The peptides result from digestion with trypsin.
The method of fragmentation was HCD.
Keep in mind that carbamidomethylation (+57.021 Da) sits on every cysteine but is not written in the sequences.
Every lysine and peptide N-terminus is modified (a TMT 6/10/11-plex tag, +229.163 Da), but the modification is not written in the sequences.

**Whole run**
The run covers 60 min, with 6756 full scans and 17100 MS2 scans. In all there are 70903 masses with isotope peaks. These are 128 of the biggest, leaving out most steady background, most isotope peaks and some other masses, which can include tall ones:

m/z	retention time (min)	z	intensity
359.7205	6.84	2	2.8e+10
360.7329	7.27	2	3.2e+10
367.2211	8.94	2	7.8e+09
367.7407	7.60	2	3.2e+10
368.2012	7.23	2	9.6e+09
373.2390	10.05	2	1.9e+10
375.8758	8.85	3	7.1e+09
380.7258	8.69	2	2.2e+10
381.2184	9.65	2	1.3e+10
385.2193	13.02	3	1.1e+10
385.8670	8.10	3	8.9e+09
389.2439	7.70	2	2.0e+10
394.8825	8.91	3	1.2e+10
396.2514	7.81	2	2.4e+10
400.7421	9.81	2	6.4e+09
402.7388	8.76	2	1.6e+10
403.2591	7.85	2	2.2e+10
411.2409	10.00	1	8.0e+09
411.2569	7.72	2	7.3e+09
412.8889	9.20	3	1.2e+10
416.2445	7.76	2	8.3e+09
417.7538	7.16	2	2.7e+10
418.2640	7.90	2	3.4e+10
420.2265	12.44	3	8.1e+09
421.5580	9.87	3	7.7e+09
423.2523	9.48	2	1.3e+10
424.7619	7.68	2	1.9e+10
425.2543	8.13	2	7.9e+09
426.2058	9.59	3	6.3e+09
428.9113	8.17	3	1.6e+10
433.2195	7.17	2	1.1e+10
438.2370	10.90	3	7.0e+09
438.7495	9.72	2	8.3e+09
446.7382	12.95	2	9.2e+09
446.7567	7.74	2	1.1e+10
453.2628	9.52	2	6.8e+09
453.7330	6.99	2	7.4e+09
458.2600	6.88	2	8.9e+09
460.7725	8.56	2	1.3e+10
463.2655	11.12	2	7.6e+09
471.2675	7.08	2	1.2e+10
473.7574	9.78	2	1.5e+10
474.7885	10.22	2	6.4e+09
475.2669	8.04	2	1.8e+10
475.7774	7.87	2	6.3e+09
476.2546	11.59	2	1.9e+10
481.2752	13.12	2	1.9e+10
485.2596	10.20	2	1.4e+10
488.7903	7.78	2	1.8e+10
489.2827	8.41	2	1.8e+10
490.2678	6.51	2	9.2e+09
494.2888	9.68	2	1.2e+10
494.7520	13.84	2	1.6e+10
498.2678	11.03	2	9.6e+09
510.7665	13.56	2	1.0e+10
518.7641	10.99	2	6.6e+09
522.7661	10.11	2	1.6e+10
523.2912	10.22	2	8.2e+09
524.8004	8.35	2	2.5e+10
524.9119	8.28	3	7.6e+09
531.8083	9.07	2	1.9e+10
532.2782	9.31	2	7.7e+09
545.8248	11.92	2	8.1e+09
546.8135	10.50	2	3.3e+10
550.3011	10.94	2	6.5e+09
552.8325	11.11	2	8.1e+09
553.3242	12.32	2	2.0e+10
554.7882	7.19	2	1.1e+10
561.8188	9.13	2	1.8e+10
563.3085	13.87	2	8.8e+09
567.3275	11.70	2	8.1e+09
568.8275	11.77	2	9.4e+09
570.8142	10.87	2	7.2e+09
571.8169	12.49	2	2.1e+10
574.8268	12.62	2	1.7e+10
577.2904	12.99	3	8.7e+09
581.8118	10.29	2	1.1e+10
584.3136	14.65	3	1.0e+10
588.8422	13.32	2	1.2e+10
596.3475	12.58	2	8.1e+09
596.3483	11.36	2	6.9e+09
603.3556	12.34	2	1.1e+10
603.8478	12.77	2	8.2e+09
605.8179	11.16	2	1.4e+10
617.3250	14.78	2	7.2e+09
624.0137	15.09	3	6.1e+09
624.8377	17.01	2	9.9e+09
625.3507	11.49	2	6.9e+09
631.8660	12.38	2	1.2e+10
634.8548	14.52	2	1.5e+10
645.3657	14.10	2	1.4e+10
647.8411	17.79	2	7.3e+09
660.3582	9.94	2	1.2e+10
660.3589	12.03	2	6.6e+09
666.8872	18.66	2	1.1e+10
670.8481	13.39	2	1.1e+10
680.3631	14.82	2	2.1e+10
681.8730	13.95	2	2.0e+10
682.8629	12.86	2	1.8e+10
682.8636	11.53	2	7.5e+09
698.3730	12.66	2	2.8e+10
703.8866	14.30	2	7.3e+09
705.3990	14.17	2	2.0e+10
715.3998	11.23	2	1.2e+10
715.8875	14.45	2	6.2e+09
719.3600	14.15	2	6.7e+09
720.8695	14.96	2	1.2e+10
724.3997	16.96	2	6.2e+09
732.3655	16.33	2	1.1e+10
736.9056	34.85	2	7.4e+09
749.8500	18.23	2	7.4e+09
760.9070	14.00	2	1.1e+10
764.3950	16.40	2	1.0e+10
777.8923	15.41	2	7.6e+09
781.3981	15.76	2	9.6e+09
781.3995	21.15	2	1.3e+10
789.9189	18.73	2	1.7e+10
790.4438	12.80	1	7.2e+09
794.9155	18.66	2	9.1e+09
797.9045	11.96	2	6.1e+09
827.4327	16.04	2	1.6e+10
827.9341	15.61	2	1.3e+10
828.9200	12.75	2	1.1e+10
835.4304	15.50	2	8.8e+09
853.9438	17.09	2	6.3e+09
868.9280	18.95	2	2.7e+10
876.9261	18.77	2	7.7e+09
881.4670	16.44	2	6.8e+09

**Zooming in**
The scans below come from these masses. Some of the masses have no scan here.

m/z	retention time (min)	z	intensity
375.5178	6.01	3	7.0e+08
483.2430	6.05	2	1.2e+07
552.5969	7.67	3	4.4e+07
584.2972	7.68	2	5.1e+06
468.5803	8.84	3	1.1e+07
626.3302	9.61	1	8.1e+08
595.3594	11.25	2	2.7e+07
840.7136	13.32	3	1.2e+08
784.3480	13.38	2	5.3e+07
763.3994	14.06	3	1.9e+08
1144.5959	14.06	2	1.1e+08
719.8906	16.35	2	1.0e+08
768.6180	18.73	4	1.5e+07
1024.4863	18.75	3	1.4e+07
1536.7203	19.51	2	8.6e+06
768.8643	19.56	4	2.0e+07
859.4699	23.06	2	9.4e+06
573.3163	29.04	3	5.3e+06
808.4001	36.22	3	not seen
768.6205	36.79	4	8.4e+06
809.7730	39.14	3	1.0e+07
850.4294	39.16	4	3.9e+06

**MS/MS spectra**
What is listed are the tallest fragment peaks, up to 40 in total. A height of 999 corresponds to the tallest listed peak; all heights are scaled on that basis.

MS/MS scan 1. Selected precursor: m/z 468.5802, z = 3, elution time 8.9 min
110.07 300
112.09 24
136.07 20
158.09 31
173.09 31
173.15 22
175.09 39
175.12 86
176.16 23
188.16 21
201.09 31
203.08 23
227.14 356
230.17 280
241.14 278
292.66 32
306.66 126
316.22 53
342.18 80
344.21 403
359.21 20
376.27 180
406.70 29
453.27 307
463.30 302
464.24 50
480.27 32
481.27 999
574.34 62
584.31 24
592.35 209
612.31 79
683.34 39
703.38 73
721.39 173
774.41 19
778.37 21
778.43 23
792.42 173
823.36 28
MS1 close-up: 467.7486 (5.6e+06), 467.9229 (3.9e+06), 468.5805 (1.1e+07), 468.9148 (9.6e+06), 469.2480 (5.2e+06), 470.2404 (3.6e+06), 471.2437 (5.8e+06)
Possible sequences: {"NHMAEESK": "99%"}
Annotated peaks: Imm-H 110.07, int. AE-CO 173.09, int. MA-CO 175.09, int. AE 201.09, int. MA 203.08, whole tag 230.17, b2²⁺ 241.14, b3²⁺ 306.66, a1 316.22, b4²⁺ 342.18, b1 344.21, y1 376.27, b5²⁺ 406.70, a2 453.27, y2 463.30, b2-NH3 464.24, b2 481.27, y3-H2O 574.34, a3 584.31, y3 592.35, b3 612.31, b4 683.34, y4-H2O 703.38, y4 721.39, y5-H2O 774.41, y5 792.42

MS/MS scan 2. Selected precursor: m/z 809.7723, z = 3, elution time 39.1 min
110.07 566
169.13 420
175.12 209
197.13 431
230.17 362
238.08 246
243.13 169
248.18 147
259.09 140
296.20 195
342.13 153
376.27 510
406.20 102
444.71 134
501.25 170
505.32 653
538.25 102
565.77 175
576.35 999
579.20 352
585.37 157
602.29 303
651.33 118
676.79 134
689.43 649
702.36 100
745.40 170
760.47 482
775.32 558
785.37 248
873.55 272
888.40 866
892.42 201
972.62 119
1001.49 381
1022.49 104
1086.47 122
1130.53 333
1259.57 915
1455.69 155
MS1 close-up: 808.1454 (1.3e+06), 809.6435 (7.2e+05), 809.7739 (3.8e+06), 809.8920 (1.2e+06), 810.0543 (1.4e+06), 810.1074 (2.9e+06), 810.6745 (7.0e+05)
Possible sequences: no reliable match

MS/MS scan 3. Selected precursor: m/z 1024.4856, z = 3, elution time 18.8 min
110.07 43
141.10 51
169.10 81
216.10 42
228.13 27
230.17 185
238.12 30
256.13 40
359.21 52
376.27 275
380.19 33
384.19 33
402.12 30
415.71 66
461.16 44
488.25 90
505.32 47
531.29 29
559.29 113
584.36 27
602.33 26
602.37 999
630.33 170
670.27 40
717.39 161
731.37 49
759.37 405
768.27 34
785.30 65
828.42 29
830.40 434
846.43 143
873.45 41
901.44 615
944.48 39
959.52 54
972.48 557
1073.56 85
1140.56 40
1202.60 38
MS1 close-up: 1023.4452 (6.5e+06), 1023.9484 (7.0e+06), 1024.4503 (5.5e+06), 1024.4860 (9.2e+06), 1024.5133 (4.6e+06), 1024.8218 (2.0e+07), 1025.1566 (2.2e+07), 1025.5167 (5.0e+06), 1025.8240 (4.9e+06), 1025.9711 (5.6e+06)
Possible sequences: {"EEAAEAAAPASQNGDDLENLEDPEK": "99%"}
Annotated peaks: int. AP-CO 141.10, int. AP 169.10, int. SQ 216.10, int. NL 228.13, whole tag 230.17, int. PAS-H2O 238.12, int. PAS 256.13, b1 359.21, y1 376.27, int. PASQ 384.19, int. NGDD 402.12, b2 488.25, y2 505.32, a3 531.29, b3 559.29, y3-H2O 584.36, a4 602.33, y3 602.37, b4 630.33, y4 717.39, a5 731.37, b5 759.37, y5-H2O 828.42, b6 830.40, y5 846.43, a7 873.45, b7 901.44, a8 944.48, y6 959.52, b8 972.48, y7 1073.56, b10 1140.56, y8 1202.60

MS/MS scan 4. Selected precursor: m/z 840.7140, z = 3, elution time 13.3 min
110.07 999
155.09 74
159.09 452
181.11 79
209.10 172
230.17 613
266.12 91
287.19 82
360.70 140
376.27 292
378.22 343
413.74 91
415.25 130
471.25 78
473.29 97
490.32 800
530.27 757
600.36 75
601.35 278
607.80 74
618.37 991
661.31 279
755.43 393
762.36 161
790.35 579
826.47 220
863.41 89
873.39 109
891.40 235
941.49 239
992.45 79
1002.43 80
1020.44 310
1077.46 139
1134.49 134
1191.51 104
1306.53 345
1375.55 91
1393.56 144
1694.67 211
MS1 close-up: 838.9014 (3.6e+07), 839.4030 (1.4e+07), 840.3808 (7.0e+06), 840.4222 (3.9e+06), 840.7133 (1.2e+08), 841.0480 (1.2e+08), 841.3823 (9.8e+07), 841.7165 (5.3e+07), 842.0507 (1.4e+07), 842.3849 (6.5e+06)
Possible sequences: {"GQDMETEGGGDSWDAHQNK": "99%"}
Annotated peaks: Imm-H 110.07, Imm-W 159.09, int. AH-CO 181.11, int. AH 209.10, whole tag 230.17, int. HQ 266.12, b1 287.19, y1 376.27, y4²⁺ 378.22, y5²⁺ 413.74, b2 415.25, y6²⁺ 471.25, y2-NH3 473.29, y2 490.32, b3 530.27, y3-H2O 600.36, y3-NH3 601.35, y8²⁺ 607.80, y3 618.37, b4 661.31, y4 755.43, a5 762.36, b5 790.35, y5 826.47, a6 863.41, b6-H2O 873.39, b6 891.40, y6 941.49, a7 992.45, b7-H2O 1002.43, b7 1020.44, b8 1077.46, b9 1134.49, b10 1191.51, b11 1306.53, b12-H2O 1375.55, b12 1393.56, b14 1694.67

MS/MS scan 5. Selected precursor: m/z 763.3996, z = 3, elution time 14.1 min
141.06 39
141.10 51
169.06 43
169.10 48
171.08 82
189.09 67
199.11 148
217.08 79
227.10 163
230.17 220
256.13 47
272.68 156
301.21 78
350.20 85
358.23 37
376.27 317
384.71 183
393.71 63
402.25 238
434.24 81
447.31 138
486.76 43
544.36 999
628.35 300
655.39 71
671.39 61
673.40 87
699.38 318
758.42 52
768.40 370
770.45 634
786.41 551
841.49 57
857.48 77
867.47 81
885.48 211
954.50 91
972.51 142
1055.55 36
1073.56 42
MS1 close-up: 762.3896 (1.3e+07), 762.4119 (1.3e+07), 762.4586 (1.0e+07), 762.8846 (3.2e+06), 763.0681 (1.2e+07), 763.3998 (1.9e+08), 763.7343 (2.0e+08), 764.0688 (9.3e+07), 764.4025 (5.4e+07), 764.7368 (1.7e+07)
Possible sequences: {"ATPEASVSTSEGTAPEPAK": "99%"}
Annotated peaks: int. AP-CO 141.10, int. AP 169.10, int. ST-H2O 171.08, int. ST 189.09, int. TP 199.11, int. SE 217.08, int. PE 227.10, whole tag 230.17, y3²⁺ 272.68, b1 301.21, y1 376.27, b2 402.25, y2 447.31, y3 544.36, b4 628.35, y4-H2O 655.39, a5 671.39, y4 673.40, b5 699.38, a6 758.42, b6-H2O 768.40, y5 770.45, b6 786.41, y6 841.49, a7 857.48, b7-H2O 867.47, b7 885.48, b8-H2O 954.50, b8 972.51, b9-H2O 1055.55, b9 1073.56

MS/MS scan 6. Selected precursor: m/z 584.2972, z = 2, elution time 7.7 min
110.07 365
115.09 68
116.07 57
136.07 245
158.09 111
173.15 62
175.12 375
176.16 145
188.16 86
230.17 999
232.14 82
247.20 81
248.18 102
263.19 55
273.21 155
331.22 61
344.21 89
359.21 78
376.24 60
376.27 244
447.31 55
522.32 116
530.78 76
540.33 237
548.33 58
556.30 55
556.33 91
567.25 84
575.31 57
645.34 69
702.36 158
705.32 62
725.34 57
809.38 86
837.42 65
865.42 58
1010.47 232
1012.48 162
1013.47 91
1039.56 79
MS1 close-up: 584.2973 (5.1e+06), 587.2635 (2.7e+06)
Possible sequences: {"ETGQGYQR": "99%"}
Annotated peaks: Imm-Y 136.07, y1-NH3 158.09, y1 175.12, whole tag 230.17, a1 331.22, b1 359.21, b4 645.34, b5 702.36, y7 809.38, a6 837.42, b6 865.42

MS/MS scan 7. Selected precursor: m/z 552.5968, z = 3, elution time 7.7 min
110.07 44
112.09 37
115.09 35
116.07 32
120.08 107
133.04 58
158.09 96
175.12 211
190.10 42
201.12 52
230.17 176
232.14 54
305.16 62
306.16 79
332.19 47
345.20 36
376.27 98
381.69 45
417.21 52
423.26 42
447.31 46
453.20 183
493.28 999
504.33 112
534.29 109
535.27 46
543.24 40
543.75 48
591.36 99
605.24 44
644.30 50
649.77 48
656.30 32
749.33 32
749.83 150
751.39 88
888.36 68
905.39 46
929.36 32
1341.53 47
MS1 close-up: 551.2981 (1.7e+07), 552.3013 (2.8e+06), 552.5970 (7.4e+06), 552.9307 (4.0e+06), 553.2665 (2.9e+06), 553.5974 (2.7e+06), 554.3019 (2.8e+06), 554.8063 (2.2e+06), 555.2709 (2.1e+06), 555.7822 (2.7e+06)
Possible sequences: {"DRCEDCSGAK": "99%"}
Annotated peaks: Imm-R-NH3 112.09, Imm-C(cam) 133.04, whole tag 230.17, b1 345.20, y1 376.27, y2 447.31, b5²⁺ 453.20, y3 504.33, y4 591.36, b8²⁺ 605.24, b3-NH3 644.30, y9²⁺ 656.30, y5 751.39, b5-NH3 888.36, b5 905.39

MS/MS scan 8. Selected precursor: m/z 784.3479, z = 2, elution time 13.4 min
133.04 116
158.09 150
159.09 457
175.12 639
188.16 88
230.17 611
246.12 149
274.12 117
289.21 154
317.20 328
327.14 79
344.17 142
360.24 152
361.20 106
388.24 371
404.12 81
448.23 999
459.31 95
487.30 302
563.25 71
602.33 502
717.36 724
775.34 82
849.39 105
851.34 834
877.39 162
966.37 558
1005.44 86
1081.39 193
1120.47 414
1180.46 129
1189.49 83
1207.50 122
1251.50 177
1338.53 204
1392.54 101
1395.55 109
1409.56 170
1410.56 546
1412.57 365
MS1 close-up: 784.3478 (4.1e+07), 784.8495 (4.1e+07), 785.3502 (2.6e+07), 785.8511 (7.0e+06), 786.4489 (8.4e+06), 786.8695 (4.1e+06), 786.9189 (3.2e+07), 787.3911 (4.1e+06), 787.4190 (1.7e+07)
Possible sequences: {"SAVDDCQDSWR": "99%"}
Annotated peaks: Imm-C(cam) 133.04, y1-NH3 158.09, Imm-W 159.09, y1 175.12, whole tag 230.17, int. SW-CO 246.12, int. SW 274.12, a1 289.21, b1 317.20, y2-NH3 344.17, a2 360.24, y2 361.20, b2 388.24, int. DCQ 404.12, y3 448.23, a3 459.31, b3 487.30, y4 563.25, b4 602.33, b5 717.36, precursor-H2O²⁺ 775.34, a6 849.39, y6 851.34, b6 877.39, y7 966.37, b7 1005.44, y8 1081.39, b8 1120.47, y9 1180.46, b9-H2O 1189.49, b9 1207.50, y10 1251.50

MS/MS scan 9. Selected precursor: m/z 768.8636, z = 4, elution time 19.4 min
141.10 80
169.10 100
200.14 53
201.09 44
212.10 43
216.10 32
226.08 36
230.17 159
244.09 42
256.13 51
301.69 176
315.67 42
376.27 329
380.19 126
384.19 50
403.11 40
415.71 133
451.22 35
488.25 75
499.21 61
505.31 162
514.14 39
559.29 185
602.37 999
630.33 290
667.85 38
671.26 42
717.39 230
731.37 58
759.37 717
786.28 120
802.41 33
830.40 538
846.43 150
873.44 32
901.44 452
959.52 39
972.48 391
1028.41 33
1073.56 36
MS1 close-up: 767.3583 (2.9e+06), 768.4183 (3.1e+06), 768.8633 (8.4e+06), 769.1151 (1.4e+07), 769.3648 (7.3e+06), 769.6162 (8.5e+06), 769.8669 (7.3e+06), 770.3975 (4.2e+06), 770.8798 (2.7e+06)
Relative to scan 3, the neutral mass is about 0.99 Da heavier. The peaks in common include that scan's b8, y1, y2, y3, y4, y5, y6 and y7.
Possible sequences: {"EEAAEAAAPASQN[Deamidated]GDDLENLEDPEK": "85%"}
Annotated peaks: int. AP-CO 141.10, int. AP 169.10, int. EA 201.09, int. SQ 216.10, whole tag 230.17, int. QN[Deamidated] 244.09, int. PAS 256.13, y3²⁺ 301.69, y1 376.27, int. PASQ 384.19, int. N[Deamidated]GDD 403.11, b2 488.25, int. PASQN[Deamidated] 499.21, y2 505.31, b3 559.29, y3 602.37, b4 630.33, y4 717.39, a5 731.37, b5 759.37, a6 802.41, b6 830.40, y5 846.43, a7 873.44, b7 901.44, y6 959.52, b8 972.48, y7 1073.56

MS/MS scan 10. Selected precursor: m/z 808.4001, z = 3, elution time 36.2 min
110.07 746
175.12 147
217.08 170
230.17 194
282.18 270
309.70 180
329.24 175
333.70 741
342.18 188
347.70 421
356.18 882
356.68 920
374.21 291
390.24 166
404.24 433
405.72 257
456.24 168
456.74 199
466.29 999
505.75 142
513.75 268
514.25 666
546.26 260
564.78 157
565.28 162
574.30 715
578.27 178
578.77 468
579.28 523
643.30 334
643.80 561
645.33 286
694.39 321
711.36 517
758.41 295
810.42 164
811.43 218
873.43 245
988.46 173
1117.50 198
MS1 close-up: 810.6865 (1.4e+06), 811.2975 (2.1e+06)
Possible sequences: {"VHPMILEQEEDDLVGDQAR": "99%"}
Annotated peaks: Imm-H 110.07, y1 175.12, whole tag 230.17, b3²⁺ 282.18, b1 329.24, int. PMI 342.18, b4²⁺ 347.70, y3 374.21, b5²⁺ 404.24, b2 466.29, y5 546.26, y6 645.33, b4 694.39, y7 758.41, y8 873.43, y9 988.46, y10 1117.50

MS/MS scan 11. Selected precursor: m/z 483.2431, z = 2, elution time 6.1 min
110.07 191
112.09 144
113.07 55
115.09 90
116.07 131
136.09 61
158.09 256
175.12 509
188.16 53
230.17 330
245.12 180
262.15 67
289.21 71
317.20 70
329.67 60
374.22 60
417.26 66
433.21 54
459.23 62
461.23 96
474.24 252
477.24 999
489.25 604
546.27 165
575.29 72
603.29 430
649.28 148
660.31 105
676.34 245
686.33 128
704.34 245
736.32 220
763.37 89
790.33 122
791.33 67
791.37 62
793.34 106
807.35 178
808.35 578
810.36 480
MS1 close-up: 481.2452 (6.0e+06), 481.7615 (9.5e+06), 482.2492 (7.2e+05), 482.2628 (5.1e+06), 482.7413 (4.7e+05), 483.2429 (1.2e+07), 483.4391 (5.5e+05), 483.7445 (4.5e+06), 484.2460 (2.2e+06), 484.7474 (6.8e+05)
Possible sequences: {"SGDGGTSR": "99%"}
Annotated peaks: Imm-R-NH3 112.09, y1-NH3 158.09, y1 175.12, whole tag 230.17, y2-NH3 245.12, y2 262.15, a1 289.21, b1 317.20, b2 374.22, y5-H2O 459.23, precursor-H2O²⁺ 474.24, y5 477.24, b3 489.25, b4 546.27, a5 575.29, b5 603.29, y7 649.28, a6 676.34, b6-H2O 686.33, b6 704.34, a7 763.37, b7 791.37

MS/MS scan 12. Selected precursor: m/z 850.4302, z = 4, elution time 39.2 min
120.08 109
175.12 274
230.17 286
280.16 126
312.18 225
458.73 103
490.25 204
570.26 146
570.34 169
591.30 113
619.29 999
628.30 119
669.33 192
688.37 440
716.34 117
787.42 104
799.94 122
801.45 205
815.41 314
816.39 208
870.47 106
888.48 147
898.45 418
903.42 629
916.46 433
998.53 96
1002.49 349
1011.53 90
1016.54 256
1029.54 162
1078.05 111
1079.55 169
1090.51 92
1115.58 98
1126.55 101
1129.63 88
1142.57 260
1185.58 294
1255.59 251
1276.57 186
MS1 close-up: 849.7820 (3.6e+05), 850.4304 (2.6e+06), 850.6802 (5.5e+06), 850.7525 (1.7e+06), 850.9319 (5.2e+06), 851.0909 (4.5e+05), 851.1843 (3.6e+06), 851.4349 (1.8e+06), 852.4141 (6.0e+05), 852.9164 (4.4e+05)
Possible sequences: {"MEEPVTIPDKPNSEEEIVSFVEEHR": "99%"}
Annotated peaks: Imm-F 120.08, y1 175.12, whole tag 230.17, y2 312.18, b2 490.25, y4 570.26, int. PDK 570.34, a3 591.30, b3 619.29, y5 669.33, b4 716.34, a5 787.42, b10²⁺ 799.94, b5 815.41, y6 816.39, b6-H2O 898.45, y7 903.42, b6 916.46, y8 1002.49, b7-H2O 1011.53, b7 1029.54, b15²⁺ 1078.05, y16²⁺ 1079.55, y9 1115.58, b16²⁺ 1142.57, y18²⁺ 1185.58

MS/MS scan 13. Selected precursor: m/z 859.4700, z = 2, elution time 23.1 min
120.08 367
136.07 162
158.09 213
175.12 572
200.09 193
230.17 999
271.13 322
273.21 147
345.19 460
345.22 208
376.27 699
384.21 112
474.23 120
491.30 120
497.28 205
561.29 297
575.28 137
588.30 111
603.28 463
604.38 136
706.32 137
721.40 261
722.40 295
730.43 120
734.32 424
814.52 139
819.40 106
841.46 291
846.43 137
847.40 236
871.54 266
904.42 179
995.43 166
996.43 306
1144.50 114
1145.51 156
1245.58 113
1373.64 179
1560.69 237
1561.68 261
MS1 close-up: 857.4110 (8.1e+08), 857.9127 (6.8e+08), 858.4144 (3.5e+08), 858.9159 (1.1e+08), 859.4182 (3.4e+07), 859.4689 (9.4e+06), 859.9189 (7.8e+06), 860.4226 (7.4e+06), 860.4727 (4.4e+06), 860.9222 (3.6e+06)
Possible sequences: {"DEEMIGPIIDK": "50%", "DEEMIGPILDK": "50%"}
Annotated peaks, taking the likeliest candidate: whole tag 230.17, b1 345.19, y1 376.27, b2 474.23, y2 491.30, a3 575.28, b3 603.28, y3 604.38, a4 706.32, b4 734.32, y5 814.52, a5 819.40, b5 847.40, y6 871.54, b6 904.42

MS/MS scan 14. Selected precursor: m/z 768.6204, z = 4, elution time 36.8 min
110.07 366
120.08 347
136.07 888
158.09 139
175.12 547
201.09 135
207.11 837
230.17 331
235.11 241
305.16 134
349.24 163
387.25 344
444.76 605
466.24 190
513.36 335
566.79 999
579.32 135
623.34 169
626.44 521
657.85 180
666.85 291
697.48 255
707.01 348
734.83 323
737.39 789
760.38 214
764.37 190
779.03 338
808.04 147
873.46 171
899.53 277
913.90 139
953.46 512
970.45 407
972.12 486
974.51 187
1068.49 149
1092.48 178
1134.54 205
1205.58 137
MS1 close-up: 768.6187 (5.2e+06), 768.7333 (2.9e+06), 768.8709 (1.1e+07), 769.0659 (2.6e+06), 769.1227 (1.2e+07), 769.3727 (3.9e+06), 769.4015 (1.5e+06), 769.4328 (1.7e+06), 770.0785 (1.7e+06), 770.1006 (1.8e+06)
Possible sequences: {"AKDDEDISVGDRDEDTDSAIGSFR": "99%"}
Annotated peaks: Imm-F 120.08, y1-NH3 158.09, y1 175.12, int. SF-CO 207.11, whole tag 230.17, int. SF 235.11, y2-NH3 305.16, b3²⁺ 387.25, b4²⁺ 444.76, y4 466.24, b6²⁺ 566.79, y5 579.32, b7²⁺ 623.34, b8-H2O²⁺ 657.85, b8²⁺ 666.85, b15³⁺ 707.01, y13²⁺ 734.83, y7 737.39, precursor-NH3⁴⁺ 764.37, b17³⁺ 779.03, b18³⁺ 808.04, y17²⁺ 913.90, y9 953.46, y18²⁺ 970.45, y10 1068.49, y20²⁺ 1092.48

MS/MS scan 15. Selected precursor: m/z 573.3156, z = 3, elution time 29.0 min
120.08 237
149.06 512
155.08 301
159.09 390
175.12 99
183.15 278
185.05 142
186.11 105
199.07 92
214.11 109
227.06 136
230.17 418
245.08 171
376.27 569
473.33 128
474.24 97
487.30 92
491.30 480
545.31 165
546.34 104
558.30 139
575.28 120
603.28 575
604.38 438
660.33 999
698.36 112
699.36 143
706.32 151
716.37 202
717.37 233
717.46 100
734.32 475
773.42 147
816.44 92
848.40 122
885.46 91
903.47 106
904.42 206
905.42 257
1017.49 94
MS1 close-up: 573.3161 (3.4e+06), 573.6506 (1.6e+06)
Possible sequences: {"DEEMIGPIIDK": "50%", "DEEMIGPILDK": "50%"}
Annotated peaks, taking the likeliest candidate: whole tag 230.17, y1 376.27, b2 474.24, y2 491.30, a3 575.28, b3 603.28, y3 604.38, a4 706.32, y4 717.46, b4 734.32, b6 904.42

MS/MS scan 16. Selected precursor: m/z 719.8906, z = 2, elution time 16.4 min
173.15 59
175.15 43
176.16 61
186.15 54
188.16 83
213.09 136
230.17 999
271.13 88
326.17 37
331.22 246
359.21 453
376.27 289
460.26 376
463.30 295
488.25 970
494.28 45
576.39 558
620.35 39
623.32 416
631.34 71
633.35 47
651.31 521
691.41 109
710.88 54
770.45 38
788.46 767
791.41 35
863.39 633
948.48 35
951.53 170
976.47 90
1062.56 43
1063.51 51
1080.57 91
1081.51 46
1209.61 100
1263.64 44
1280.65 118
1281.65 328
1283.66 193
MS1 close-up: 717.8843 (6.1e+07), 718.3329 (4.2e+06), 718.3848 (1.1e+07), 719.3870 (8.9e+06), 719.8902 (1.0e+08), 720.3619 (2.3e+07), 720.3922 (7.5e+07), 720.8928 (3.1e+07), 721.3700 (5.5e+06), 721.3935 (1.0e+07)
Possible sequences: {"EEYPDLSK": "99%"}
Annotated peaks: int. PD 213.09, whole tag 230.17, int. PDL 326.17, a1 331.22, b1 359.21, y1 376.27, a2 460.26, y2 463.30, b2 488.25, y3 576.39, a3 623.32, b3 651.31, y4 691.41, precursor-H2O²⁺ 710.88, y5-H2O 770.45, y5 788.46, b5 863.39, a6 948.48, y6 951.53, b6 976.47, y7-H2O 1062.56, b7 1063.51, y7 1080.57

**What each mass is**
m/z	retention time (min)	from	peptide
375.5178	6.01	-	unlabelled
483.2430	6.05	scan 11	SGDGGTSR
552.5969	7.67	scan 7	DRCEDCSGAK
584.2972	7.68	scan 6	ETGQGYQR
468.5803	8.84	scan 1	NHMAEESK
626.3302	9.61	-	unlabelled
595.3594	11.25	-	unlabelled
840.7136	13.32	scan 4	GQDMETEGGGDSWDAHQNK
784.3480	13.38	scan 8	SAVDDCQDSWR
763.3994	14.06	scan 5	ATPEASVSTSEGTAPEPAK
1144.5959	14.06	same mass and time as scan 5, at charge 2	ATPEASVSTSEGTAPEPAK
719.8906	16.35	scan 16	EEYPDLSK
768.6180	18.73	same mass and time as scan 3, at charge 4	EEAAEAAAPASQNGDDLENLEDPEK
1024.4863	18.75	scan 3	EEAAEAAAPASQNGDDLENLEDPEK
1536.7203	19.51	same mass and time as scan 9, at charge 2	EEAAEAAAPASQN[Deamidated]GDDLENLEDPEK
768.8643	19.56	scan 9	EEAAEAAAPASQN[Deamidated]GDDLENLEDPEK
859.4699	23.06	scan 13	DEEMIGPIIDK (I or L uncertain)
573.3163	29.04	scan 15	DEEMIGPIIDK (I or L uncertain)
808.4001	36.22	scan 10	VHPMILEQEEDDLVGDQAR
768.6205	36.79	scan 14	AKDDEDISVGDRDEDTDSAIGSFR
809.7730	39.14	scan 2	unlabelled
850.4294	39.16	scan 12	MEEPVTIPDKPNSEEEIVSFVEEHR